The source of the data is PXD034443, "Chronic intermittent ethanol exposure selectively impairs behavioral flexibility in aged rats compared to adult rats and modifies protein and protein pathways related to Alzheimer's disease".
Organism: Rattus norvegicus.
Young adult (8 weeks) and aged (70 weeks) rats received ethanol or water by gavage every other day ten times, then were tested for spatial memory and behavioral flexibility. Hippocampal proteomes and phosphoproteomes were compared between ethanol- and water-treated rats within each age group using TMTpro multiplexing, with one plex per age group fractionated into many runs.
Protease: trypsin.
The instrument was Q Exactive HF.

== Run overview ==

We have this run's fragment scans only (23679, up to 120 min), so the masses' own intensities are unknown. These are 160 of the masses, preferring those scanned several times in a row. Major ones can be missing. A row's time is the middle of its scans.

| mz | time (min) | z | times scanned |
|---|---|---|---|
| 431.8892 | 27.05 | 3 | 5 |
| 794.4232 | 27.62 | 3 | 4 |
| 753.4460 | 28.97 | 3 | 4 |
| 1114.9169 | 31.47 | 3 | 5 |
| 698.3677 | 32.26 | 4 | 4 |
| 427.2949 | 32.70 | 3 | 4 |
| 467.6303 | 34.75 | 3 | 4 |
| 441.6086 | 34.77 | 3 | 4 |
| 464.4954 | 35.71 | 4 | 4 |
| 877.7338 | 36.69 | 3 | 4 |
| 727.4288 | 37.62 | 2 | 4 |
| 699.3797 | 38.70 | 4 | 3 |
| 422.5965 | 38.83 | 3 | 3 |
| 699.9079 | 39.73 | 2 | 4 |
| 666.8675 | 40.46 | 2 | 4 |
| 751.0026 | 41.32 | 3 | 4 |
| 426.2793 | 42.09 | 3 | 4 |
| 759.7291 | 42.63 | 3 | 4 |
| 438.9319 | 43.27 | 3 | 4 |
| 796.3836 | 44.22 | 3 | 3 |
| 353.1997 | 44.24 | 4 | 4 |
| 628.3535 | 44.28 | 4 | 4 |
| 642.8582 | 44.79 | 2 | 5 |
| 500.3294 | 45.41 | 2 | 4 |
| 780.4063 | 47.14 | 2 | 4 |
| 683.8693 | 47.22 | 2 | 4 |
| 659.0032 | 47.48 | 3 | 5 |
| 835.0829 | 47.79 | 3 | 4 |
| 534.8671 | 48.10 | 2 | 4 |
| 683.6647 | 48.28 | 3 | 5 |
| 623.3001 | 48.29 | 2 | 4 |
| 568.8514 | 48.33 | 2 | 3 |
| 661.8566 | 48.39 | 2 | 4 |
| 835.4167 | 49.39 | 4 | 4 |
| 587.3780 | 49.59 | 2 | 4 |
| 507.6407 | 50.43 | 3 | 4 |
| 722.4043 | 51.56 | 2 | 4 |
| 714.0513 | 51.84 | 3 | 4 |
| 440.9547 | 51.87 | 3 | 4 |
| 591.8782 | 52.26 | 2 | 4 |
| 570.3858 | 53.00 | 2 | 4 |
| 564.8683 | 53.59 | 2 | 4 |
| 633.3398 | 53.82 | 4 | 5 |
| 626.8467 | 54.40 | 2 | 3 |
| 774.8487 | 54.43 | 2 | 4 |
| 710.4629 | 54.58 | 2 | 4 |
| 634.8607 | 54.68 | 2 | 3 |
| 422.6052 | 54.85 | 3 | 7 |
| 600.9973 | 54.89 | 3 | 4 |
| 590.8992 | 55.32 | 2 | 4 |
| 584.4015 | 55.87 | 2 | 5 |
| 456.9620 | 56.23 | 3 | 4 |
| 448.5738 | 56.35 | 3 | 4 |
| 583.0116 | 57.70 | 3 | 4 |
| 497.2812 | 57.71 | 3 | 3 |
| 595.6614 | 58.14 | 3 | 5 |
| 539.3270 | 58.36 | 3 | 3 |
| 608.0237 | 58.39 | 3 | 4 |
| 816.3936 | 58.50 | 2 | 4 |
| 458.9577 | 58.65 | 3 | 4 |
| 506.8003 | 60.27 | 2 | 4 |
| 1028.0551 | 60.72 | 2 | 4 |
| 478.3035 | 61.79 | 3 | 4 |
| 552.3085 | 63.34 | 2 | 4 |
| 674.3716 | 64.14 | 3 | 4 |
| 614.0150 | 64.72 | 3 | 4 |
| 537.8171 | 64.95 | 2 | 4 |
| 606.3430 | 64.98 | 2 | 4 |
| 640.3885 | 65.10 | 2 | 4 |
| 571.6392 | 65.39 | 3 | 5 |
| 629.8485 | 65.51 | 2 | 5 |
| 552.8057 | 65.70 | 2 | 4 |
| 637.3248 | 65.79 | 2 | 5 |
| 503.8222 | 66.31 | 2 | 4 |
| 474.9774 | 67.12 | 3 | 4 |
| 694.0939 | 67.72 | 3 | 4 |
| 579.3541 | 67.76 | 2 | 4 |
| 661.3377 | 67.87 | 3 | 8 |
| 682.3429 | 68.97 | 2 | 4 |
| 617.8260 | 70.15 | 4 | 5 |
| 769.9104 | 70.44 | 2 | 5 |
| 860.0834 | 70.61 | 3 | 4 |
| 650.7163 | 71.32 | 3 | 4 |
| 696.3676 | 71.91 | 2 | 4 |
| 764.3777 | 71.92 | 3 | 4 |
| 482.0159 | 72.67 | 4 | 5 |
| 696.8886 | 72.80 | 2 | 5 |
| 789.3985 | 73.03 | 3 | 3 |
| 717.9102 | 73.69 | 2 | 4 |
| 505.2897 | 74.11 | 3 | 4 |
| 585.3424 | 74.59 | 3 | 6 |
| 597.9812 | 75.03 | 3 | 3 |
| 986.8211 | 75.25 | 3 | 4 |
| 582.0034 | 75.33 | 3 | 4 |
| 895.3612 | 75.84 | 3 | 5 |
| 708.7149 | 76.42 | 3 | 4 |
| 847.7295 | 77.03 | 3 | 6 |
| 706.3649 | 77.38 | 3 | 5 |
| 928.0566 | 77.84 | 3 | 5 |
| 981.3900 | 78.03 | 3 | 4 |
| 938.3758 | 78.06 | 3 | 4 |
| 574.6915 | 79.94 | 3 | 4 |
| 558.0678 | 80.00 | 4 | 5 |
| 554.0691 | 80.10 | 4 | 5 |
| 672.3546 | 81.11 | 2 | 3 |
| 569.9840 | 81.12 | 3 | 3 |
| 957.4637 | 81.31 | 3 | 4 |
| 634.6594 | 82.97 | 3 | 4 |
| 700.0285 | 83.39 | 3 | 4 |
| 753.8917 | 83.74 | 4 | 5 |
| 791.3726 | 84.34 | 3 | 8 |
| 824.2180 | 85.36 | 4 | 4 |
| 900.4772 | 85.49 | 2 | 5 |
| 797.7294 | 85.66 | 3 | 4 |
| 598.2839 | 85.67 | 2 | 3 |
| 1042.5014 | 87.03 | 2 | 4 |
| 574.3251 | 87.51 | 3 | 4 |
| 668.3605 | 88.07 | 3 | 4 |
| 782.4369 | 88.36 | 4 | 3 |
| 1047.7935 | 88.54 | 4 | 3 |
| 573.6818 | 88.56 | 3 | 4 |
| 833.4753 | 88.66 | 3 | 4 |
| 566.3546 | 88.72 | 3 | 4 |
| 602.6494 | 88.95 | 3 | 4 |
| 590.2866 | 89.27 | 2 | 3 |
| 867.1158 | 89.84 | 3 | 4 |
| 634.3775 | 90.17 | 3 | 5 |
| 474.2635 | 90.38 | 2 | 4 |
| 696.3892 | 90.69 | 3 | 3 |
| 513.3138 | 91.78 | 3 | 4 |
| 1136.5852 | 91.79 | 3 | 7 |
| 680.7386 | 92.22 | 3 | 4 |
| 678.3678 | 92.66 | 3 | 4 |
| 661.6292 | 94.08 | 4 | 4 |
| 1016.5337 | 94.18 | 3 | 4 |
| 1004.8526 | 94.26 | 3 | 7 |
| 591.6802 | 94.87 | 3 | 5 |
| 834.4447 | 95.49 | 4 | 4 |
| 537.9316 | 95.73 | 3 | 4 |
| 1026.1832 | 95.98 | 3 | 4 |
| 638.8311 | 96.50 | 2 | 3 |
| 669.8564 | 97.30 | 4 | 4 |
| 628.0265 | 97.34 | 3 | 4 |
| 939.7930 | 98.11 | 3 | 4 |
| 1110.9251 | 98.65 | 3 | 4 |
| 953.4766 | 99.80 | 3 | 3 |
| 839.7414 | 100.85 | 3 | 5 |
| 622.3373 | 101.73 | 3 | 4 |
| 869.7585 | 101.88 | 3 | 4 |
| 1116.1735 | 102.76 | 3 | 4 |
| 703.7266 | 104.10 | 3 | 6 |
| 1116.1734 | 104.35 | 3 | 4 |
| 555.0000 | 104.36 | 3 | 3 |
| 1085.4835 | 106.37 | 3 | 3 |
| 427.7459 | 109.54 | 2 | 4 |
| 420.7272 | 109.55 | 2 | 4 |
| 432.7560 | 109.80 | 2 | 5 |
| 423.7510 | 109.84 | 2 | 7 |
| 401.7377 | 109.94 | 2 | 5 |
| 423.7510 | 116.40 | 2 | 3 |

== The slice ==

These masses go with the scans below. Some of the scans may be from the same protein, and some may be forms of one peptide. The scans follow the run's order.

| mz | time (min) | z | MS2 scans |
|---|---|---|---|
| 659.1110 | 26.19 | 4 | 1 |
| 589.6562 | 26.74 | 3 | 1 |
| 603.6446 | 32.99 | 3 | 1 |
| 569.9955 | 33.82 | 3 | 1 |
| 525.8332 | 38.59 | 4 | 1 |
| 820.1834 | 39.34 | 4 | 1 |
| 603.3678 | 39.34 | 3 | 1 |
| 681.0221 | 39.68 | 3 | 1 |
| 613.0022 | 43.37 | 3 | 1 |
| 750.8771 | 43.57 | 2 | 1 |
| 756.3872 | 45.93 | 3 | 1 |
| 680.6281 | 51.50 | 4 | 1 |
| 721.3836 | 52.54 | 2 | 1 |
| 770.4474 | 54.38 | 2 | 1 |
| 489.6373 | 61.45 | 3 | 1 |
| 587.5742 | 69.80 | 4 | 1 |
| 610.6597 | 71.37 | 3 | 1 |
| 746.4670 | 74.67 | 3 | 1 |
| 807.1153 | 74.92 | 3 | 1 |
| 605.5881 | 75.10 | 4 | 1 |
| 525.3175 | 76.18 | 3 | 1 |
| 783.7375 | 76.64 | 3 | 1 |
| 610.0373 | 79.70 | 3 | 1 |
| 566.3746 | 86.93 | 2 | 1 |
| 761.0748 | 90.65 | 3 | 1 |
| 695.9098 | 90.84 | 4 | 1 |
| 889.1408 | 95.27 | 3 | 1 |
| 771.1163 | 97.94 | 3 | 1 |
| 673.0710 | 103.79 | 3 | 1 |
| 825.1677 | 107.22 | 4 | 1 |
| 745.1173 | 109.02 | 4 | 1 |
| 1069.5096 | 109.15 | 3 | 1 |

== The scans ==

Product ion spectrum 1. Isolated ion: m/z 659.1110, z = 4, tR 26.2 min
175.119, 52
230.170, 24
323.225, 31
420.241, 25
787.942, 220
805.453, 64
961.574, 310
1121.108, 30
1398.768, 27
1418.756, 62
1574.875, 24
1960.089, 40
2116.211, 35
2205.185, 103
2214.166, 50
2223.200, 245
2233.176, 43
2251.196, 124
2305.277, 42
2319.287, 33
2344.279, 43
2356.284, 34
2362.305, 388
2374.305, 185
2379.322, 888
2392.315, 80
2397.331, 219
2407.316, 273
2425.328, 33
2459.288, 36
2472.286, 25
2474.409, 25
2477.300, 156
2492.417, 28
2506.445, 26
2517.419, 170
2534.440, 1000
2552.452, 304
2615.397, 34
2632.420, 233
Candidate: (tmtpro)-DEK(tmtpro)RPEAAS(ph)PQK(tmtpro)ER
Certainty: 0.80
Other contenders: other (prob. 0.20)
From: A-kinase anchor protein 5 (Akap5, P24587), if the peptide is right
Peak labels: [(175.12, "y1"), (420.24, "b1"), (787.94, "b9-98(2+)"), (961.57, "y5"), (1398.77, "y10-98"), (1574.88, "b9-98"), (2116.21, "y13-98"), (2459.29, "b13")]

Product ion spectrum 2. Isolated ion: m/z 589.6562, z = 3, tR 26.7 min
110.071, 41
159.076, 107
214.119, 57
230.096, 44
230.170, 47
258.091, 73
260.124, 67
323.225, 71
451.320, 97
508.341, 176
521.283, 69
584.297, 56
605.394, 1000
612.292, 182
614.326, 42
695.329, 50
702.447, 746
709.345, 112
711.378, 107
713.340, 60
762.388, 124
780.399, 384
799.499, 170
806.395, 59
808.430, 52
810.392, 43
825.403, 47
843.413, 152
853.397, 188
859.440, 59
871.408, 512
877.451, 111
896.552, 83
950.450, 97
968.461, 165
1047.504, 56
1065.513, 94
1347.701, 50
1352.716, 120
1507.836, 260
Candidate: TGTPTRPC(cam)PPPPGK(tmtpro)
Certainty: 0.99
From: Epidermal growth factor receptor substrate 15 (Eps15, A7BFV9)
Peak labels: [(159.08, "b2"), (230.10, "internal-PC(cam)-28"), (258.09, "internal-PC(cam)"), (260.12, "b3"), (451.32, "y1"), (508.34, "y2"), (605.39, "y3"), (612.29, "internal-PTRPC(cam)"), (614.33, "b6"), (702.45, "y4"), (709.35, "internal-PTRPC(cam)P"), (711.38, "b7"), (799.50, "y5"), (843.41, "a8"), (853.40, "b8-18"), (871.41, "b8"), (896.55, "y6"), (950.45, "b9-18"), (968.46, "b9"), (1047.50, "b10-18"), (1065.51, "b10"), (1507.84, "y11")]

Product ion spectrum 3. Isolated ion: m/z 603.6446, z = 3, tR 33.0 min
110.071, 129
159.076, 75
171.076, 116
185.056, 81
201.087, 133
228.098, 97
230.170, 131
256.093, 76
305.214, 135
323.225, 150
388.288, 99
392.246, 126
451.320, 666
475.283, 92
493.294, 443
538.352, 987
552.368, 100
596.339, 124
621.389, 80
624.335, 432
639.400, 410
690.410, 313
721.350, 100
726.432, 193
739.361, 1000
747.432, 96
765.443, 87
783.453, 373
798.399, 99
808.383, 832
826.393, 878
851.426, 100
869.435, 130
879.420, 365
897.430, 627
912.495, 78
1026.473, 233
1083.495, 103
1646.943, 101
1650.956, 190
Candidate: (tmtpro)-STMDSAEGSTSK(tmtpro)
Certainty: 0.99
From: Coiled coil domain containing 88A (Ccdc88a, A0ABK0LW68)
Peak labels: [(159.08, "internal-SA"), (201.09, "internal-AE"), (305.21, "whole tag"), (392.25, "b1"), (451.32, "y1"), (475.28, "b2-18"), (493.29, "b2"), (538.35, "y2"), (596.34, "a3"), (621.39, "y3-18"), (624.34, "b3"), (639.40, "y3"), (721.35, "b4-18"), (726.43, "y4"), (739.36, "b4"), (765.44, "y5-18"), (783.45, "y5"), (798.40, "a5"), (808.38, "b5-18"), (826.39, "b5"), (869.44, "a6"), (879.42, "b6-18"), (897.43, "b6"), (912.50, "y6"), (1026.47, "b7"), (1083.50, "b8")]

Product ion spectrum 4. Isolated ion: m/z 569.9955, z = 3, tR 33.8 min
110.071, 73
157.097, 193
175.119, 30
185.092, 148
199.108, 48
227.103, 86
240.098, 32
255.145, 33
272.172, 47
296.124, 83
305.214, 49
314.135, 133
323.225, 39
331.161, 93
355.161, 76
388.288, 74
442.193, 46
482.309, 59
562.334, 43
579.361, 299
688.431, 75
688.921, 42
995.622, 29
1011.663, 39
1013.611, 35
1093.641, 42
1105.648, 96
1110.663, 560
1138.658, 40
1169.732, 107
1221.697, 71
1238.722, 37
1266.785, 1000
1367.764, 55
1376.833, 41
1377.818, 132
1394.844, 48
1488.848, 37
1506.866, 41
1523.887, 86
Candidate: no confident match

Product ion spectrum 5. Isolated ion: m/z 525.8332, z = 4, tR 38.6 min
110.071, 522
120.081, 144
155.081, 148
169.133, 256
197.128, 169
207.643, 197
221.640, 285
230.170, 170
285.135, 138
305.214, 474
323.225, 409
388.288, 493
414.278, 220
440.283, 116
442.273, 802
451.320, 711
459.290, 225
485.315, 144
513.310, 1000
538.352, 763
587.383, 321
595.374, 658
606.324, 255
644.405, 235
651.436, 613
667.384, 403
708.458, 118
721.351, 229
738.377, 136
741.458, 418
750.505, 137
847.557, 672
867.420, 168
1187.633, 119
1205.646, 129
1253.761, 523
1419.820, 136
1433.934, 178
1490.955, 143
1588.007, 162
Candidate: (tmtpro)-HAPGPGK(tmtpro)PVLSK(tmtpro)
Certainty: 0.99
From: APC membrane recruitment protein 2 (Amer2, A0A0G2JWK6)
Peak labels: [(110.07, "imm. H"), (155.08, "internal-PG"), (169.13, "internal-PV-28"), (197.13, "internal-PV"), (221.64, "b1(2+)"), (305.21, "whole tag"), (414.28, "a1"), (442.27, "b1"), (451.32, "y1"), (485.32, "a2"), (513.31, "b2"), (538.35, "y2"), (587.38, "internal-PGK(tmtpro)"), (644.41, "internal-GPGK(tmtpro)"), (651.44, "y3"), (667.38, "b4"), (741.46, "internal-PGPGK(tmtpro)"), (750.51, "y4"), (847.56, "y5"), (1253.76, "b7"), (1433.93, "y8"), (1490.96, "y9"), (1588.01, "y10")]

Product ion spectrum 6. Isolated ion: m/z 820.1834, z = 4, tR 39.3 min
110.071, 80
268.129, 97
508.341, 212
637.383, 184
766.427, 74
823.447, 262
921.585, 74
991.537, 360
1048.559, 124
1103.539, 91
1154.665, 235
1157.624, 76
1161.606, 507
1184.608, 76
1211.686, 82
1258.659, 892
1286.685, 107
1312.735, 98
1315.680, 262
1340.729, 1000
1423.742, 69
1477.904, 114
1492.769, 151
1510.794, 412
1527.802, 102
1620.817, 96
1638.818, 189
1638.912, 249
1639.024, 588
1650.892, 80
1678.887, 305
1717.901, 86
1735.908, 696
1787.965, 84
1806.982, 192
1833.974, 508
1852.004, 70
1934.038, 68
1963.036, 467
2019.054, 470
Candidate: unknown

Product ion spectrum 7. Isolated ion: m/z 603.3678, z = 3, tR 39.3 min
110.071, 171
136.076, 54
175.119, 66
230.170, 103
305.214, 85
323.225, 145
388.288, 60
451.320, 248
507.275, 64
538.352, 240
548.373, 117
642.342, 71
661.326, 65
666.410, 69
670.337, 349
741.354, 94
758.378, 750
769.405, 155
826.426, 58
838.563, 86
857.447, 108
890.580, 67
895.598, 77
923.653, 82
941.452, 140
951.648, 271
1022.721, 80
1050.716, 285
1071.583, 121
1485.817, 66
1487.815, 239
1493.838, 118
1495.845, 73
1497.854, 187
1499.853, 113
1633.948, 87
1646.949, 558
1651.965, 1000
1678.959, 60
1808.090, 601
Candidate: (tmtpro)-K(tmtpro)TLVPGPTGSSR
Certainty: 0.99
From: Peptidyl-prolyl cis-trans isomerase FKBP8 (Fkbp8, Q3B7U9)
Peak labels: [(175.12, "y1"), (305.21, "whole tag"), (661.33, "y7"), (741.35, "y8-17"), (758.38, "y8"), (838.56, "b2"), (857.45, "y9"), (923.65, "a3"), (951.65, "b3"), (1022.72, "a4"), (1050.72, "b4"), (1071.58, "y11"), (1808.09, "precursor")]

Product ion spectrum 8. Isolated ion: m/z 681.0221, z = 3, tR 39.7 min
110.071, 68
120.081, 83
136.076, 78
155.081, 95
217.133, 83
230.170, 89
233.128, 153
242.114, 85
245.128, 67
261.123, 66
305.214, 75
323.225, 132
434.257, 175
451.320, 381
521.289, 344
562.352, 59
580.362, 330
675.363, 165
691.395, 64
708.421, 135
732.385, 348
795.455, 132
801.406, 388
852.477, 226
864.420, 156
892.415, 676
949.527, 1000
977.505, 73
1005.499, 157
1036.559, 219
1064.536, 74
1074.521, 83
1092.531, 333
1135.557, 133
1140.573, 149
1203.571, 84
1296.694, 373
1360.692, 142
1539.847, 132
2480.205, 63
Candidate: (tmtpro)-ESPGGC(cam)ISPGSQEK(tmtpro)
Certainty: 0.99
From: Microtubule-associated protein 9 (Map9, D3ZAG3)
Peak labels: [(155.08, "internal-PG"), (242.11, "internal-SPG"), (305.21, "whole tag"), (434.26, "b1"), (451.32, "y1"), (521.29, "b2"), (562.35, "y2-18"), (580.36, "y2"), (675.36, "b4"), (691.40, "y3-17"), (708.42, "y3"), (732.39, "b5"), (795.46, "y4"), (852.48, "y5"), (864.42, "a6"), (892.42, "b6"), (949.53, "y6"), (977.51, "a7"), (1005.50, "b7"), (1036.56, "y7"), (1064.54, "a8"), (1074.52, "b8-18"), (1092.53, "b8")]

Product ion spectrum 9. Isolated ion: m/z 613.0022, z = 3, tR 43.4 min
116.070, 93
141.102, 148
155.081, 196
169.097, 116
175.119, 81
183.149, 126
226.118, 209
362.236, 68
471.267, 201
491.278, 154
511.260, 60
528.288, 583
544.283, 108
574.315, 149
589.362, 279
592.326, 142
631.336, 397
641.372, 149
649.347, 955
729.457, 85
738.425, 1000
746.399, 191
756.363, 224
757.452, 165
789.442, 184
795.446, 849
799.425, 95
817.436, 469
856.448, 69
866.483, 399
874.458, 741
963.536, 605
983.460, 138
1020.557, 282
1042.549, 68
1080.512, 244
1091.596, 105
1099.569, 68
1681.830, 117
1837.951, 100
Candidate: (tmtpro)-GETGPAGPAGPIGPAGAR
Certainty: 0.99
From: Collagen alpha-1(I) chain (Col1a1, P02454)
Peak labels: [(141.10, "internal-PA-28"), (155.08, "internal-GP"), (169.10, "internal-PA"), (175.12, "y1"), (226.12, "internal-GPA"), (362.24, "b1"), (471.27, "y5"), (491.28, "b2"), (511.26, "y6-17"), (528.29, "y6"), (574.32, "b3-18"), (592.33, "b3"), (631.34, "b4-18"), (641.37, "y7"), (649.35, "b4"), (738.43, "y8"), (746.40, "b5"), (789.44, "a6"), (795.45, "y9"), (799.43, "b6-18"), (817.44, "b6"), (856.45, "b7-18"), (866.48, "y10"), (874.46, "b7"), (963.54, "y11"), (1020.56, "y12"), (1042.55, "b9"), (1091.60, "y13"), (1099.57, "b10")]

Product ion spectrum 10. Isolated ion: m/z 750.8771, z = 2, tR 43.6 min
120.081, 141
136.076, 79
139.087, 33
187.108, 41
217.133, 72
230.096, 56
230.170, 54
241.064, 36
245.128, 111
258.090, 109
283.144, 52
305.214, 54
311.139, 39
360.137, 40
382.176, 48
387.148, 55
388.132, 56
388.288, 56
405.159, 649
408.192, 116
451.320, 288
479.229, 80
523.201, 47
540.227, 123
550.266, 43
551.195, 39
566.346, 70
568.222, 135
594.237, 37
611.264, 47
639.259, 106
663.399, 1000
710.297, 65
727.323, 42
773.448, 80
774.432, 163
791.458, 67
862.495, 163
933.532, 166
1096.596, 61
Candidate: C(cam)PFYAAQPDK(tmtpro)
Certainty: 0.99
From: Heme oxygenase 2 (Hmox2, P23711)
Peak labels: [(120.08, "imm. F"), (136.08, "imm. Y"), (217.13, "internal-PF-28"), (230.10, "a2"), (245.13, "internal-PF"), (258.09, "b2"), (283.14, "internal-FY-28"), (305.21, "whole tag"), (311.14, "internal-FY"), (382.18, "internal-FYA"), (387.15, "b3-18"), (405.16, "b3"), (408.19, "internal-PFY"), (451.32, "y1"), (479.23, "internal-PFYA"), (540.23, "a4"), (550.27, "internal-PFYAA"), (566.35, "y2"), (568.22, "b4"), (611.26, "a5"), (639.26, "b5"), (663.40, "y3"), (710.30, "b6"), (773.45, "y4-18"), (774.43, "y4-17"), (791.46, "y4"), (862.50, "y5"), (933.53, "y6"), (1096.60, "y7")]

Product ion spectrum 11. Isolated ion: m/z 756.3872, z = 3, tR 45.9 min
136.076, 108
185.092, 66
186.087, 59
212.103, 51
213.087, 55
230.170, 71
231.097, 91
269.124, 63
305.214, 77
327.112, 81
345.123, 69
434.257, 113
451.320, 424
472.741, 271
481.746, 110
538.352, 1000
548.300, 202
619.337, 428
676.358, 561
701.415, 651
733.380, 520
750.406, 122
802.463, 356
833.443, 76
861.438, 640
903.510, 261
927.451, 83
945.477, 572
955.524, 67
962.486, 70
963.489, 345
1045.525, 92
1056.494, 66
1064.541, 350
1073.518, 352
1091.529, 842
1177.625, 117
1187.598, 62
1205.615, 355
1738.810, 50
Candidate: (tmtpro)-ENAGGQTEIC(cam)TTYSK(tmtpro)
Certainty: 0.99
From: Phagosome assembly factor 1 (Phaf1, O08654)
Peak labels: [(136.08, "imm. Y"), (186.09, "internal-NA"), (213.09, "internal-TE-18"), (231.10, "internal-TE"), (305.21, "whole tag"), (434.26, "b1"), (451.32, "y1"), (538.35, "y2"), (548.30, "b2"), (619.34, "b3"), (676.36, "b4"), (701.42, "y3"), (733.38, "b5"), (802.46, "y4"), (833.44, "a6"), (861.44, "b6"), (903.51, "y5"), (962.49, "b7"), (1045.53, "y6-18"), (1073.52, "b8-18"), (1091.53, "b8")]

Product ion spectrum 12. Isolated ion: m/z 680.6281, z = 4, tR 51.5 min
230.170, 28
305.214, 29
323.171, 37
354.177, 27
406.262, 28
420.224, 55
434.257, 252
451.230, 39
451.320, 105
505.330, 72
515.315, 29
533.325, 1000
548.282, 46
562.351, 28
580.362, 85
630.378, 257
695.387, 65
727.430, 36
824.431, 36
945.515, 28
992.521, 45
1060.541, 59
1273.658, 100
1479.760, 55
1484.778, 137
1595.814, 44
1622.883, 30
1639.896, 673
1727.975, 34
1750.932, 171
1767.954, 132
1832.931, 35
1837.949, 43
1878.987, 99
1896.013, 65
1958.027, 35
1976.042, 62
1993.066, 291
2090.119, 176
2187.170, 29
Candidate: (tmtpro)-EVPPPQQPLRPPSPAEDEK(tmtpro)
Certainty: 0.99
From: Glucosidase 2 subunit beta (Prkcsh, F7EM53)
Peak labels: [(305.21, "whole tag"), (323.17, "internal-PPQ"), (354.18, "internal-PQQ"), (406.26, "a1"), (420.22, "internal-PPPQ"), (434.26, "b1"), (451.23, "internal-PPQQ"), (451.32, "y1"), (505.33, "a2"), (515.32, "b2-18"), (533.33, "b2"), (548.28, "internal-PPPQQ"), (562.35, "y2-18"), (580.36, "y2"), (630.38, "b3"), (695.39, "y3"), (727.43, "b4"), (824.43, "y4"), (992.52, "y6"), (1273.66, "y9"), (1622.88, "y12-17"), (1639.90, "y12"), (1727.98, "b13"), (1750.93, "y13-17"), (1767.95, "y13"), (1878.99, "y14-17"), (1896.01, "y14"), (1976.04, "y15-17"), (1993.07, "y15"), (2090.12, "y16"), (2187.17, "y17")]

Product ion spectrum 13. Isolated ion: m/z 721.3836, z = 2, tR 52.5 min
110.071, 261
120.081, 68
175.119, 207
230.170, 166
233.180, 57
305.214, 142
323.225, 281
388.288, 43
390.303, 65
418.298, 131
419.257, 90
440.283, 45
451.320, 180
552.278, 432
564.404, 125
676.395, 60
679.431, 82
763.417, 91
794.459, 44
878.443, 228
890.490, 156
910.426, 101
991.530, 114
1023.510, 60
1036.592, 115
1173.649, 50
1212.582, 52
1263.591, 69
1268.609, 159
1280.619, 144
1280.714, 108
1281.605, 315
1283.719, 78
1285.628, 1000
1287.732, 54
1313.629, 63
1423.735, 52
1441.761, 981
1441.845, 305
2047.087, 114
Candidate: (tmtpro)-NIGSVDTFER
Certainty: 0.99
From: AFG3 like matrix AAA peptidase subunit 2 (Afg3l2, F1LN92)
Peak labels: [(120.08, "imm. F"), (175.12, "y1"), (305.21, "whole tag"), (419.26, "b1"), (552.28, "y4"), (676.40, "b4"), (890.49, "b6"), (910.43, "y8"), (991.53, "b7"), (1023.51, "y9"), (1441.76, "precursor")]

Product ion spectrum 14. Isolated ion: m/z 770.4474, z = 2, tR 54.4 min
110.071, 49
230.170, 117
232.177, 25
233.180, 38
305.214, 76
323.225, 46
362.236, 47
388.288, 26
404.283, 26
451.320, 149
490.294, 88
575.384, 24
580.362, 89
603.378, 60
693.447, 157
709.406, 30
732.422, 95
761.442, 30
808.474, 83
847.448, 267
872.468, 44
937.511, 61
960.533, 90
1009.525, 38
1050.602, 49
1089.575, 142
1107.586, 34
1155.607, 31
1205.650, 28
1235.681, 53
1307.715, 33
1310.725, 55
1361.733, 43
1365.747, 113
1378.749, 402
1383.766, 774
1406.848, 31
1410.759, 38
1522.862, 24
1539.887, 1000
Candidate: (tmtpro)-GQLEDLEK(tmtpro)
Certainty: 0.99
From: Coiled coil domain containing 88A (Ccdc88a, A0ABK0LW68)
Peak labels: [(305.21, "whole tag"), (362.24, "b1"), (451.32, "y1"), (490.29, "b2"), (575.38, "a3"), (580.36, "y2"), (603.38, "b3"), (693.45, "y3"), (732.42, "b4"), (761.44, "precursor-18(2+)"), (808.47, "y4"), (847.45, "b5"), (937.51, "y5"), (960.53, "b6"), (1050.60, "y6"), (1089.58, "b7"), (1539.89, "precursor")]

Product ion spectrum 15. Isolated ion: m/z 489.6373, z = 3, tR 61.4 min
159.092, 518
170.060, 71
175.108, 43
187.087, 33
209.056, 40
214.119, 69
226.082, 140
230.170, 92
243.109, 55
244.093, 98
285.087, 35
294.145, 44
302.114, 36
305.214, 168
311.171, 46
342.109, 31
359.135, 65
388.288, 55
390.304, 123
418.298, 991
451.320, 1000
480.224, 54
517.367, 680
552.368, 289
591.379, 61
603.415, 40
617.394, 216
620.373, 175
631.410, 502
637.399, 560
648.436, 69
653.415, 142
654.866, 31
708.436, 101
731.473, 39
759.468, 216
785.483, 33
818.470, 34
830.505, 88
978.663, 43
Candidate: (tmtpro)-LVNQAWK(tmtpro)
Certainty: 0.99
From: Transcription factor A, mitochondrial (Tfam, Q91ZW1)
Peak labels: [(159.09, "imm. W"), (214.12, "internal-VN"), (243.11, "internal-NQ"), (305.21, "whole tag"), (390.30, "a1"), (418.30, "b1"), (451.32, "y1"), (517.37, "b2"), (603.42, "a3"), (620.37, "y2-17"), (631.41, "b3"), (637.40, "y2"), (708.44, "y3"), (731.47, "a4"), (759.47, "b4"), (830.51, "b5")]

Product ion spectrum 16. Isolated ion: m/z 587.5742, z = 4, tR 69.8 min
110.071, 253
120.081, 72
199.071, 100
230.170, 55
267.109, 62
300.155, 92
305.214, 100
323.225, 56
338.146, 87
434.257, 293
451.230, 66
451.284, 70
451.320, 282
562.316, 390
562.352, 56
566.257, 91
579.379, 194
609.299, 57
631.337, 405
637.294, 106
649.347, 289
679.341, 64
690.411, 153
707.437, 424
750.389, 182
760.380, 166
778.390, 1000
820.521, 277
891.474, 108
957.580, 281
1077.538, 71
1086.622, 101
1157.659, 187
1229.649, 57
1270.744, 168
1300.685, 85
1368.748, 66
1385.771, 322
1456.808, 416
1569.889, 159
Candidate: (tmtpro)-EQSELADLAEHIQQK(tmtpro)
Certainty: 0.99
From: Conserved oligomeric Golgi complex subunit 3 (Cog3, A0ABK0LEZ8)
Peak labels: [(110.07, "imm. H"), (267.11, "internal-EH"), (300.16, "internal-LAD"), (305.21, "whole tag"), (338.15, "internal-AEH"), (434.26, "b1"), (451.23, "internal-LAEH"), (451.32, "y1"), (562.32, "b2"), (562.35, "y2-17"), (579.38, "y2"), (631.34, "b3-18"), (649.35, "b3"), (690.41, "y3-17"), (707.44, "y3"), (760.38, "b4-18"), (778.39, "b4"), (820.52, "y4"), (891.47, "b5"), (957.58, "y5"), (1077.54, "b7"), (1086.62, "y6"), (1157.66, "y7"), (1270.74, "y8"), (1368.75, "y9-17"), (1385.77, "y9"), (1456.81, "y10"), (1569.89, "y11")]

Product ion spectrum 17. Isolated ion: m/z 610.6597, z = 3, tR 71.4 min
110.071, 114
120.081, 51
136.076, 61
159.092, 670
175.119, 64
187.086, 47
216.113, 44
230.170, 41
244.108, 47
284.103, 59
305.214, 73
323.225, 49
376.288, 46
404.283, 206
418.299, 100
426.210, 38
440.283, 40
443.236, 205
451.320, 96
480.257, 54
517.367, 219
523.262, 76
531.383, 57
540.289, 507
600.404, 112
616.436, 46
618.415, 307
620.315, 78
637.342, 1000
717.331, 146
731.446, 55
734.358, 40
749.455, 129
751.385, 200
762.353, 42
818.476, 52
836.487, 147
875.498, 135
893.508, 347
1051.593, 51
Candidate: (tmtpro)-VLTMSGWNPPPGNR
Certainty: 0.99
From: Clustered mitochondria protein homolog (Cluh, A0A0U1RRV5)
Peak labels: [(159.09, "imm. W"), (175.12, "y1"), (216.11, "internal-GW-28"), (244.11, "internal-GW"), (305.21, "whole tag"), (376.29, "a1"), (404.28, "b1"), (426.21, "y4-17"), (443.24, "y4"), (517.37, "b2"), (523.26, "y5-17"), (540.29, "y5"), (600.40, "b3-18"), (618.42, "b3"), (620.32, "y6-17"), (637.34, "y6"), (731.45, "b4-18"), (734.36, "y7-17"), (749.46, "b4"), (751.39, "y7"), (818.48, "b5-18"), (836.49, "b5"), (875.50, "b6-18"), (893.51, "b6")]

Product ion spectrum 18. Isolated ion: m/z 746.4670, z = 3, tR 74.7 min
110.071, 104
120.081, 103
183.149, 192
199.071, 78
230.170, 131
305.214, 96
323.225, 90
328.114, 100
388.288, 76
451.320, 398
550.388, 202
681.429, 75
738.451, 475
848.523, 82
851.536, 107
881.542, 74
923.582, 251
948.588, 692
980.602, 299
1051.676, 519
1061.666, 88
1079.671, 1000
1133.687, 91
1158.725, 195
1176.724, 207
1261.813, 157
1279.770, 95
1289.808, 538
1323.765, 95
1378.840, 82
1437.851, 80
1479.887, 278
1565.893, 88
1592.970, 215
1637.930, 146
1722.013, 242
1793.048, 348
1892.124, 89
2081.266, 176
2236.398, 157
Candidate: (tmtpro)-K(tmtpro)ADGVPLPIGMVK(tmtpro)
Certainty: 0.99
From: Intercellular adhesion molecule 1 (Icam1, Q00238)
Peak labels: [(305.21, "whole tag"), (451.32, "y1"), (550.39, "y2"), (681.43, "y3"), (738.45, "y4"), (851.54, "y5"), (923.58, "b3"), (948.59, "y6"), (980.60, "b4"), (1051.68, "a5"), (1061.67, "y7"), (1079.67, "b5"), (1158.73, "y8"), (1176.72, "b6"), (1261.81, "a7"), (1289.81, "b7")]

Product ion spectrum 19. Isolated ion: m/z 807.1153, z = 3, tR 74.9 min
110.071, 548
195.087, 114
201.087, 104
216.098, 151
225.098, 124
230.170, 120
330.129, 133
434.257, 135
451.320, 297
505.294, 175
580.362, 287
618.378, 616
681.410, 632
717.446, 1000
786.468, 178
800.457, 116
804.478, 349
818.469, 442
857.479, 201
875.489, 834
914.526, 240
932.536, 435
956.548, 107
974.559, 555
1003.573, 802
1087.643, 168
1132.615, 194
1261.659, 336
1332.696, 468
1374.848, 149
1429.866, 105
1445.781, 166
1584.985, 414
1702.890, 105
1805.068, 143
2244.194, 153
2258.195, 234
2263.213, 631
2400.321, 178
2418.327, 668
Candidate: (tmtpro)-EAIVSQAEEAIVGHTEK(tmtpro)
Certainty: 0.99
From: a variant or close relative of A-kinase anchor protein 5 (Akap5, P24587)
Peak labels: [(110.07, "imm. H"), (195.09, "internal-GH"), (201.09, "internal-AE"), (216.10, "internal-SQ"), (330.13, "internal-AEE"), (434.26, "b1"), (451.32, "y1"), (505.29, "b2"), (580.36, "y2"), (618.38, "b3"), (681.41, "y3"), (717.45, "b4"), (786.47, "b5-18"), (800.46, "y4-18"), (804.48, "b5"), (818.47, "y4"), (857.48, "y5-18"), (875.49, "y5"), (914.53, "b6-18"), (932.54, "b6"), (956.55, "y6-18"), (974.56, "y6"), (1003.57, "b7"), (1087.64, "y7"), (1132.62, "b8"), (1261.66, "b9"), (1332.70, "b10"), (1445.78, "b11"), (1702.89, "y13")]

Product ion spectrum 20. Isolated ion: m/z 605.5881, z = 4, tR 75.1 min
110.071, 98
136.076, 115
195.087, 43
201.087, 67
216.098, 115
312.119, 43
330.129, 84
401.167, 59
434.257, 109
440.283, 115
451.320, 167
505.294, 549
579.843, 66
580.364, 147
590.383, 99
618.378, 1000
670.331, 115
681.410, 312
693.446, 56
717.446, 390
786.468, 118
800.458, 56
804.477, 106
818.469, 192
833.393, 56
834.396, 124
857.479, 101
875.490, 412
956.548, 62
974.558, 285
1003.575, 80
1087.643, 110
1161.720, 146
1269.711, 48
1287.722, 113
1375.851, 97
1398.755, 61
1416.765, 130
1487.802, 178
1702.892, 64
Same neutral mass as scan 19, at another charge and at about the same time. The peaks in common include scan 19's y1, y2, y3, y4, y5, y6, y7 and y13.
Candidate: (tmtpro)-EAIVSQAEEAIVGHTEK(tmtpro)
Certainty: 0.99
From: a variant or close relative of A-kinase anchor protein 5 (Akap5, P24587)
Peak labels: [(110.07, "imm. H"), (195.09, "internal-GH"), (201.09, "internal-AE"), (216.10, "internal-SQ"), (312.12, "internal-AEE-18"), (330.13, "internal-AEE"), (401.17, "internal-AEEA"), (434.26, "b1"), (451.32, "y1"), (505.29, "b2"), (579.84, "y8(2+)"), (580.36, "y2"), (590.38, "a3"), (618.38, "b3"), (681.41, "y3"), (717.45, "b4"), (786.47, "b5-18"), (800.46, "y4-18"), (804.48, "b5"), (818.47, "y4"), (857.48, "y5-18"), (875.49, "y5"), (956.55, "y6-18"), (974.56, "y6"), (1003.58, "b7"), (1087.64, "y7"), (1269.71, "y9-18"), (1287.72, "y9"), (1398.76, "y10-18"), (1416.77, "y10"), (1487.80, "y11"), (1702.89, "y13")]

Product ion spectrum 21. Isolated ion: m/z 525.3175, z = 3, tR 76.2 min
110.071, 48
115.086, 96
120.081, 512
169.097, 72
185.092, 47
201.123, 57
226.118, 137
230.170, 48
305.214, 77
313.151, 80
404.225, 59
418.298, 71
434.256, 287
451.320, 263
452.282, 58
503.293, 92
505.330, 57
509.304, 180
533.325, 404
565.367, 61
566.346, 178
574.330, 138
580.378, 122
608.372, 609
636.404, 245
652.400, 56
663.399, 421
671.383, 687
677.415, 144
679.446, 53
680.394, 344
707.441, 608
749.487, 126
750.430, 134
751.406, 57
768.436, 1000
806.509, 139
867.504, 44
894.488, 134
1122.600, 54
Candidate: (tmtpro)-FGVVVPPAVAGTR
Certainty: 0.99
From: Laforin (Epm2a, Q91XQ2)
Peak labels: [(120.08, "imm. F"), (169.10, "internal-PA"), (305.21, "whole tag"), (404.23, "y4"), (434.26, "y9(2+)"), (452.28, "b1"), (503.29, "y5"), (509.30, "b2"), (533.33, "y11(2+)"), (574.33, "y6"), (580.38, "a3"), (608.37, "b3"), (671.38, "y7"), (679.45, "a4"), (707.44, "b4"), (750.43, "y8-18"), (751.41, "y8-17"), (768.44, "y8"), (806.51, "b5"), (867.50, "y9")]

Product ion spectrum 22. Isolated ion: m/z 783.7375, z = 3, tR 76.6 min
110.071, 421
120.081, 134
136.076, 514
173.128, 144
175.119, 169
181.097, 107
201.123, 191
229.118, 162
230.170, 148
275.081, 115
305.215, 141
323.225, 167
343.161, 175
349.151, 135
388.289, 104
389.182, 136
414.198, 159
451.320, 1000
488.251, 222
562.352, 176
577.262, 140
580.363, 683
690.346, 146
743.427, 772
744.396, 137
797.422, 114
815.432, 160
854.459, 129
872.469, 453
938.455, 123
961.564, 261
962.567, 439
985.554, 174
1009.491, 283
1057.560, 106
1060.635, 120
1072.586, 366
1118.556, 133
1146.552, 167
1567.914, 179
Candidate: VENAYILTC(cam)NVSLEYEK(tmtpro)
Certainty: 0.99
From: T-complex protein 1 subunit zeta (Cct6a, F7ELS2)
Peak labels: [(136.08, "imm. Y"), (201.12, "a2"), (229.12, "b2"), (275.08, "internal-C(cam)N"), (305.22, "whole tag"), (343.16, "b3"), (349.15, "internal-NAY"), (414.20, "b4"), (451.32, "y1"), (488.25, "internal-ILTC(cam)"), (562.35, "y2-18"), (577.26, "b5"), (580.36, "y2"), (690.35, "b6"), (743.43, "y3"), (854.46, "y4-18"), (872.47, "y4"), (985.55, "y5"), (1072.59, "y6")]

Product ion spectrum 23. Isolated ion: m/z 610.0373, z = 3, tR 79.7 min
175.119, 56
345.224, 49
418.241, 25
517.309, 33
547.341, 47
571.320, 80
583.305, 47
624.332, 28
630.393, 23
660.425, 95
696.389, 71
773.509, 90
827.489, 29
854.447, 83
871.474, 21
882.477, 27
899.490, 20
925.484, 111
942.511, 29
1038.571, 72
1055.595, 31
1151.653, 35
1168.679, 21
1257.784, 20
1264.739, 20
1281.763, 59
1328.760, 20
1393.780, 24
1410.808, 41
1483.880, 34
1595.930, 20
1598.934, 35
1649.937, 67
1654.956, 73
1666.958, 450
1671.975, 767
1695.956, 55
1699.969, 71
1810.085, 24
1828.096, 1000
Candidate: (tmtpro)-LELLLAGSRPELGR
Certainty: 0.99
From: Laforin (Epm2a, Q91XQ2)
Peak labels: [(175.12, "y1"), (345.22, "y3"), (547.34, "b2"), (571.32, "y5"), (660.43, "b3"), (773.51, "b4"), (827.49, "b13(2+)"), (854.45, "y8-17"), (871.47, "y8"), (925.48, "y9-17"), (942.51, "y9"), (1038.57, "y10-17"), (1055.60, "y10"), (1151.65, "y11-17"), (1168.68, "y11"), (1257.78, "b9"), (1264.74, "y12-17"), (1281.76, "y12"), (1393.78, "y13-17"), (1410.81, "y13"), (1483.88, "b11"), (1828.10, "precursor")]

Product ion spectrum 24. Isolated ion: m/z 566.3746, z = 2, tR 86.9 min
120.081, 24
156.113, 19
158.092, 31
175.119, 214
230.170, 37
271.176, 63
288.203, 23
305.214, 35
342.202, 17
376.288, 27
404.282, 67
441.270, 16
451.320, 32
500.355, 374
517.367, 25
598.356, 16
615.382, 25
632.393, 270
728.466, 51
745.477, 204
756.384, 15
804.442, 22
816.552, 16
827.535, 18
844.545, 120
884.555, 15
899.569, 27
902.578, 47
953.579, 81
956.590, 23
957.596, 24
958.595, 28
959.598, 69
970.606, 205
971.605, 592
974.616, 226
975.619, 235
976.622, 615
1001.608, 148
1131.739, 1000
Candidate: (tmtpro)-VLDLVLR
Certainty: 0.90
Other contenders: (tmtpro)-VLDLVIR (prob. 0.05)
The sequence fits with Ile and with Leu.
From: Clustered mitochondria protein homolog (Cluh, A0A0U1RRV5)
Peak labels for the leading candidate: [(158.09, "y1-17"), (175.12, "y1"), (271.18, "y2-17"), (288.20, "y2"), (305.21, "whole tag"), (342.20, "internal-LDL"), (376.29, "a1"), (404.28, "b1"), (441.27, "internal-LDLV"), (500.36, "y4"), (517.37, "b2"), (598.36, "y5-17"), (615.38, "y5"), (632.39, "b3"), (728.47, "y6"), (745.48, "b4"), (816.55, "a5"), (844.55, "b5"), (1131.74, "precursor")]

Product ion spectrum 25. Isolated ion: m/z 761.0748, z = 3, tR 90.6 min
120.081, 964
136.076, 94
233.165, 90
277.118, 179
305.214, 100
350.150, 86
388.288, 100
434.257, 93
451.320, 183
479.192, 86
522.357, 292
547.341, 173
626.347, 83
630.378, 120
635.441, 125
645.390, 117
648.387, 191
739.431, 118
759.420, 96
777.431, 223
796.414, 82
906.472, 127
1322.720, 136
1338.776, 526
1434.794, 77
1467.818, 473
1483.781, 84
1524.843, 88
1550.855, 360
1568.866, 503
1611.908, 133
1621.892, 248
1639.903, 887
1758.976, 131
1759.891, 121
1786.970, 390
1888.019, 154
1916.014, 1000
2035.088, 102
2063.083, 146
Candidate: (tmtpro)-ELTEEK(tmtpro)ETAFEFLS
Certainty: 0.99
From: Malate dehydrogenase, cytoplasmic (Mdh1, O88989)
Peak labels: [(120.08, "imm. F"), (277.12, "internal-FE"), (305.21, "whole tag"), (434.26, "b1"), (547.34, "b2"), (630.38, "b3-18"), (648.39, "b3"), (759.42, "b4-18"), (777.43, "b4"), (906.47, "b5"), (1338.78, "b6"), (1467.82, "b7"), (1550.86, "b8-18"), (1568.87, "b8"), (1611.91, "a9"), (1621.89, "b9-18"), (1639.90, "b9"), (1758.98, "a10"), (1786.97, "b10"), (1888.02, "a11"), (1916.01, "b11"), (2035.09, "a12"), (2063.08, "b12")]

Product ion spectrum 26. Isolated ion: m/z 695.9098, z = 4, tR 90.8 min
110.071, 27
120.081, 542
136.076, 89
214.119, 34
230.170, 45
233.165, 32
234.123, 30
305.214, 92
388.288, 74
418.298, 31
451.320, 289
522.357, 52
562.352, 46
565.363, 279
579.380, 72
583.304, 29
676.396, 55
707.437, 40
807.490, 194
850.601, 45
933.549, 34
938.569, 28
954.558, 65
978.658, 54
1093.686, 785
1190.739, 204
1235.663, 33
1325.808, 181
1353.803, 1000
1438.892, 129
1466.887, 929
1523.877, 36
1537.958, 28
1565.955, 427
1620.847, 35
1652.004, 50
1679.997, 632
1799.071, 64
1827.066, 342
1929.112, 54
Candidate: (tmtpro)-LK(tmtpro)QDPYLVNFFLENK(tmtpro)
Certainty: 0.99
From: FHF complex subunit HOOK interacting protein 2A (Fhip2a, D4A3I5)
Peak labels: [(120.08, "imm. F"), (136.08, "imm. Y"), (214.12, "internal-VN"), (305.21, "whole tag"), (418.30, "b1"), (451.32, "y1"), (565.36, "y2"), (676.40, "y3-18"), (807.49, "y4"), (850.60, "b2"), (954.56, "y5"), (978.66, "b3"), (1093.69, "b4"), (1190.74, "b5"), (1325.81, "a6"), (1353.80, "b6"), (1438.89, "a7"), (1466.89, "b7"), (1537.96, "a8"), (1565.96, "b8"), (1652.00, "a9"), (1680.00, "b9"), (1799.07, "a10"), (1827.07, "b10")]

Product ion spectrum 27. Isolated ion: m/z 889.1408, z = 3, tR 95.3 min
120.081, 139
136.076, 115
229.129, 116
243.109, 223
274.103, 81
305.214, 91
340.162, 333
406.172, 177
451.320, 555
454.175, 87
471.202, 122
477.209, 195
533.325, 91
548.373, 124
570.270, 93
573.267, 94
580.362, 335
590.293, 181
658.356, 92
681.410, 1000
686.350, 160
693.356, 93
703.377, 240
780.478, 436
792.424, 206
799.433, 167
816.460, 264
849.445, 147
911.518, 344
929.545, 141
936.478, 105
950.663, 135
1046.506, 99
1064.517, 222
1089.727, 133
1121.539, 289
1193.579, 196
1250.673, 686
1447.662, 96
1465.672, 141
Candidate: NQYALLLIIDEEPGGQMVTEK(tmtpro)
Certainty: 0.99
From: Inactive dipeptidyl peptidase 10 (Dpp10, Q6Q629)
Peak labels: [(136.08, "imm. Y"), (243.11, "b2"), (305.21, "whole tag"), (340.16, "internal-PGGQ"), (406.17, "b3"), (451.32, "y1"), (471.20, "internal-PGGQM"), (477.21, "b4"), (570.27, "internal-PGGQMV"), (573.27, "b5-17"), (580.36, "y2"), (590.29, "b5"), (681.41, "y3"), (686.35, "b6-17"), (703.38, "b6"), (780.48, "y4"), (799.43, "b7-17"), (816.46, "b7"), (911.52, "y5"), (929.55, "b8"), (1250.67, "y9")]

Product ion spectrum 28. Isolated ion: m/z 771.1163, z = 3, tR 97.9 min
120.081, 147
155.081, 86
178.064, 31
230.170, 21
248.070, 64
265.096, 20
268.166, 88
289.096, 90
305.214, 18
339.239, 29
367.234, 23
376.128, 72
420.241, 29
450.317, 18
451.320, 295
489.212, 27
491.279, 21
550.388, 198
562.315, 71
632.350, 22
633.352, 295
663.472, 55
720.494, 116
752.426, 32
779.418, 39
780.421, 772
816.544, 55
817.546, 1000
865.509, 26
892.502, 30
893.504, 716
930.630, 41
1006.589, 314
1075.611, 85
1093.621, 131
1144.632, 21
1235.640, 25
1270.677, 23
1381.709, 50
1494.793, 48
Candidate: (tmtpro)-DAAAFLLSC(cam)QIPGLVK(tmtpro)
Certainty: 0.99
From: Clustered mitochondria protein homolog (Cluh, A0A0U1RRV5)
Peak labels: [(120.08, "imm. F"), (155.08, "internal-PG"), (248.07, "internal-SC(cam)"), (268.17, "internal-IPG"), (289.10, "internal-C(cam)Q"), (305.21, "whole tag"), (367.23, "internal-PGLV"), (376.13, "internal-SC(cam)Q"), (420.24, "b1"), (451.32, "y1"), (489.21, "internal-LSC(cam)Q"), (491.28, "b2"), (550.39, "y2"), (562.32, "b3"), (633.35, "b4"), (663.47, "y3"), (720.49, "y4"), (752.43, "a5"), (780.42, "b5"), (817.55, "y5"), (865.51, "a6"), (893.50, "b6"), (930.63, "y6"), (1006.59, "b7"), (1075.61, "b8-18"), (1093.62, "b8"), (1235.64, "b9-18"), (1381.71, "b10"), (1494.79, "b11")]

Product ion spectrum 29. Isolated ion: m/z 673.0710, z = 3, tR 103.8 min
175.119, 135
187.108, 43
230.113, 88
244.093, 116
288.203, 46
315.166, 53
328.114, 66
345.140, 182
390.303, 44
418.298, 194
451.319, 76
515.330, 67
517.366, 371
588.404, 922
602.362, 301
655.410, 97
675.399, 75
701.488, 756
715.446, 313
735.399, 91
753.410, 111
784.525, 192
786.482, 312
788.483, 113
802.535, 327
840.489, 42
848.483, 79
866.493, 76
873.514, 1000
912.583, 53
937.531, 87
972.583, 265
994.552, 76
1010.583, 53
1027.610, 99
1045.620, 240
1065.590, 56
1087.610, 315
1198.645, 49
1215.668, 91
Candidate: (tmtpro)-LVALTQDVSAISNLIR
Certainty: 0.99
From: P-type phospholipid transporter (Abca1, A0A8I5ZLK5)
Peak labels: [(175.12, "y1"), (187.11, "internal-VS"), (230.11, "internal-TQ"), (244.09, "internal-QD"), (288.20, "y2"), (315.17, "internal-ISN"), (345.14, "internal-TQD"), (390.30, "a1"), (418.30, "b1"), (515.33, "y4"), (517.37, "b2"), (588.40, "b3"), (602.36, "y5"), (701.49, "b4"), (715.45, "y6"), (784.53, "b5-18"), (786.48, "y7"), (802.54, "b5"), (873.51, "y8"), (912.58, "b6-18"), (972.58, "y9"), (1027.61, "b7-18"), (1045.62, "b7"), (1087.61, "y10"), (1198.65, "y11-17"), (1215.67, "y11")]
Probable second peptide in the scan: (tmtpro)-VDFSLAGALNAGFK(tmtpro), 3+, precursor 673.39. Ions: y1 451.32, y3 655.41, b4 753.41, y5 840.49, b5 866.49, b6 937.53, b7 994.55, b8 1065.59

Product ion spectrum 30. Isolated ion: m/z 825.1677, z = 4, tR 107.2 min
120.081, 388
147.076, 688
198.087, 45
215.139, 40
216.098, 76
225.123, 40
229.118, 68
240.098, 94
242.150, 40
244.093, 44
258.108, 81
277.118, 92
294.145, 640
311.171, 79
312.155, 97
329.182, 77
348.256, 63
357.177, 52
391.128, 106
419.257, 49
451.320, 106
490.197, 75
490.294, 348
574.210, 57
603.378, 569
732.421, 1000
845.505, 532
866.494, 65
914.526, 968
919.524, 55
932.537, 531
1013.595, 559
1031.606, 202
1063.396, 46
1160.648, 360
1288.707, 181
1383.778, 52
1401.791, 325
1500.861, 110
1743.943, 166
Candidate: (tmtpro)-NAIELSVEQLVNEM(ox)VSEDNQINTLFQ
Certainty: 0.99
From: A-kinase anchor protein 5 (Akap5, P24587)
Peak labels: [(120.08, "imm. F"), (147.08, "y1"), (198.09, "internal-NT-18"), (215.14, "internal-TL"), (216.10, "internal-NT"), (229.12, "internal-VE"), (240.10, "internal-EQ-18"), (242.15, "internal-QL"), (244.09, "internal-NE"), (258.11, "internal-EQ"), (277.12, "y2-17"), (294.15, "y2"), (311.17, "internal-INT-18"), (329.18, "internal-INT"), (357.18, "internal-VEQ"), (391.13, "internal-NEM(ox)"), (419.26, "b1"), (490.20, "internal-VNEM(ox)"), (490.29, "b2"), (603.38, "b3"), (732.42, "b4"), (845.51, "b5"), (914.53, "b6-18"), (932.54, "b6"), (1013.60, "b7-18"), (1031.61, "b7"), (1160.65, "b8"), (1288.71, "b9"), (1383.78, "b10-18"), (1401.79, "b10"), (1500.86, "b11"), (1743.94, "b13")]

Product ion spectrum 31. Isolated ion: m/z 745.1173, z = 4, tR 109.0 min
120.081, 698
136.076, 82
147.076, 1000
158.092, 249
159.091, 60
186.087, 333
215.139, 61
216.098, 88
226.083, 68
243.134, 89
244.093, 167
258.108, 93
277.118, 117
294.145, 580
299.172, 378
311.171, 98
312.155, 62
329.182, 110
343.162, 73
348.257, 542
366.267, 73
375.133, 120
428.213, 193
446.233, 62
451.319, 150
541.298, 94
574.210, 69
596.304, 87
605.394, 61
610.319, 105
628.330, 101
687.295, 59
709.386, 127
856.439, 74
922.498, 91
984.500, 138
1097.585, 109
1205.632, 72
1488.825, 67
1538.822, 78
Candidate: NAIELSVEQLVNEMVSEDNQINTLFQ
Certainty: 0.90
From: A-kinase anchor protein 5 (Akap5, P24587)
Peak labels: [(120.08, "imm. F"), (147.08, "y1"), (158.09, "a2"), (186.09, "b2"), (215.14, "internal-TL"), (216.10, "internal-NT"), (226.08, "internal-NE-18"), (243.13, "internal-IE"), (244.09, "internal-NE"), (258.11, "internal-EQ"), (277.12, "y2-17"), (294.15, "y2"), (299.17, "b3"), (311.17, "internal-INT-18"), (329.18, "internal-INT"), (343.16, "internal-VNE"), (375.13, "internal-NEM"), (428.21, "b4"), (541.30, "b5"), (610.32, "b6-18"), (628.33, "b6"), (709.39, "b7-18"), (856.44, "b8"), (984.50, "b9"), (1097.59, "b10")]

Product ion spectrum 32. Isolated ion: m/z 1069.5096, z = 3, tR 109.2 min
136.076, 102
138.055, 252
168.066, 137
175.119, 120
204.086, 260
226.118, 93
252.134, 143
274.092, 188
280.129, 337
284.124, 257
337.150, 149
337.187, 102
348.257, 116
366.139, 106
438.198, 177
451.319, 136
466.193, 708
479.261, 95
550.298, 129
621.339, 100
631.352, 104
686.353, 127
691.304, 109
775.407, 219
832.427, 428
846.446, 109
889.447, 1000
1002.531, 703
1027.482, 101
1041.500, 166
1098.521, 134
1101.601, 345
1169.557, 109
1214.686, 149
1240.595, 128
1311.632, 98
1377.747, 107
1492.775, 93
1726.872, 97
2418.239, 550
Candidate: none found

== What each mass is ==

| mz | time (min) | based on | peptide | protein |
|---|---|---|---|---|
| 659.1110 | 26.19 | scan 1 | (tmtpro)-DEK(tmtpro)RPEAAS(ph)PQK(tmtpro)ER (uncertain) | Akap5, if the peptide is right |
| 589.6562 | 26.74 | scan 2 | TGTPTRPC(cam)PPPPGK(tmtpro) | Eps15 |
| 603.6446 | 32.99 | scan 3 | (tmtpro)-STMDSAEGSTSK(tmtpro) | Ccdc88a |
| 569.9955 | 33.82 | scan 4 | not assigned | - |
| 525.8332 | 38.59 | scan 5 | (tmtpro)-HAPGPGK(tmtpro)PVLSK(tmtpro) | Amer2 |
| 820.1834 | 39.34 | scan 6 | not assigned | - |
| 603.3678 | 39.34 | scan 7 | (tmtpro)-K(tmtpro)TLVPGPTGSSR | Fkbp8 |
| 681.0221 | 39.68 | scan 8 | (tmtpro)-ESPGGC(cam)ISPGSQEK(tmtpro) | Map9 |
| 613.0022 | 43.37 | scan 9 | (tmtpro)-GETGPAGPAGPIGPAGAR | Col1a1 |
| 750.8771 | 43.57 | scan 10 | C(cam)PFYAAQPDK(tmtpro) | Hmox2 |
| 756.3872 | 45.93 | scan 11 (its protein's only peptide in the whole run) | (tmtpro)-ENAGGQTEIC(cam)TTYSK(tmtpro) | Phaf1 (rests on one peptide) |
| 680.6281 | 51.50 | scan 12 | (tmtpro)-EVPPPQQPLRPPSPAEDEK(tmtpro) | Prkcsh |
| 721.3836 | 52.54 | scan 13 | (tmtpro)-NIGSVDTFER | Afg3l2 |
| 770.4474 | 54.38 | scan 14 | (tmtpro)-GQLEDLEK(tmtpro) | Ccdc88a |
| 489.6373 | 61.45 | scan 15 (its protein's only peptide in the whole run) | (tmtpro)-LVNQAWK(tmtpro) | Tfam (rests on one peptide) |
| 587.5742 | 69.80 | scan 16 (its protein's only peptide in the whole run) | (tmtpro)-EQSELADLAEHIQQK(tmtpro) | Cog3 (rests on one peptide) |
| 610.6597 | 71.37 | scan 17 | (tmtpro)-VLTMSGWNPPPGNR | Cluh |
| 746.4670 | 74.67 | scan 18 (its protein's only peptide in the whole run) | (tmtpro)-K(tmtpro)ADGVPLPIGMVK(tmtpro) | Icam1 (rests on one peptide) |
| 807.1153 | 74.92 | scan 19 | (tmtpro)-EAIVSQAEEAIVGHTEK(tmtpro) | a variant or close relative of Akap5 |
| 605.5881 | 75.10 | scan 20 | (tmtpro)-EAIVSQAEEAIVGHTEK(tmtpro) | a variant or close relative of Akap5 |
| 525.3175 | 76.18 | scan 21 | (tmtpro)-FGVVVPPAVAGTR | Epm2a |
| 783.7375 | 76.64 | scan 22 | VENAYILTC(cam)NVSLEYEK(tmtpro) | Cct6a |
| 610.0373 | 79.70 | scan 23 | (tmtpro)-LELLLAGSRPELGR | Epm2a |
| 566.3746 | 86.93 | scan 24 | (tmtpro)-VLDLVLR | Cluh |
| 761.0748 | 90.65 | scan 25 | (tmtpro)-ELTEEK(tmtpro)ETAFEFLS | Mdh1 |
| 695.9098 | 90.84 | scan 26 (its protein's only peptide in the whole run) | (tmtpro)-LK(tmtpro)QDPYLVNFFLENK(tmtpro) | Fhip2a (rests on one peptide) |
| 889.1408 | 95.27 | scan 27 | NQYALLLIIDEEPGGQMVTEK(tmtpro) | Dpp10 |
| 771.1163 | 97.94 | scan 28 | (tmtpro)-DAAAFLLSC(cam)QIPGLVK(tmtpro) | Cluh |
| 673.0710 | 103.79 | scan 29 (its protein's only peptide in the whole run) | (tmtpro)-LVALTQDVSAISNLIR | Abca1 (rests on one peptide) |
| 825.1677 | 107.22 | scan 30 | (tmtpro)-NAIELSVEQLVNEM(ox)VSEDNQINTLFQ | Akap5 |
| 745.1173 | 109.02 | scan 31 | NAIELSVEQLVNEMVSEDNQINTLFQ | Akap5 |
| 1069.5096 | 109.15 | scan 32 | not assigned | - |

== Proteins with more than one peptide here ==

- Scans 3 and 14: 2 peptides of Coiled coil domain containing 88A (Ccdc88a, A0ABK0LW68). These scans cover residues 481-492 and 1210-1217 of its 2016 residues.
- Scans 17, 24 and 28: 3 peptides of Clustered mitochondria protein homolog (Cluh, A0A0U1RRV5). These scans cover residues 255-268, 785-800 and 832-838 of its 1349 residues.
- Scans 19, 20, 30 and 31: 2 peptides of A-kinase anchor protein 5 (Akap5, P24587) or of its close relatives. Scan 1 may belong here too.
- Scans 21 and 23: 2 peptides of Laforin (Epm2a, Q91XQ2). These scans cover residues 5-31 of its 331 residues.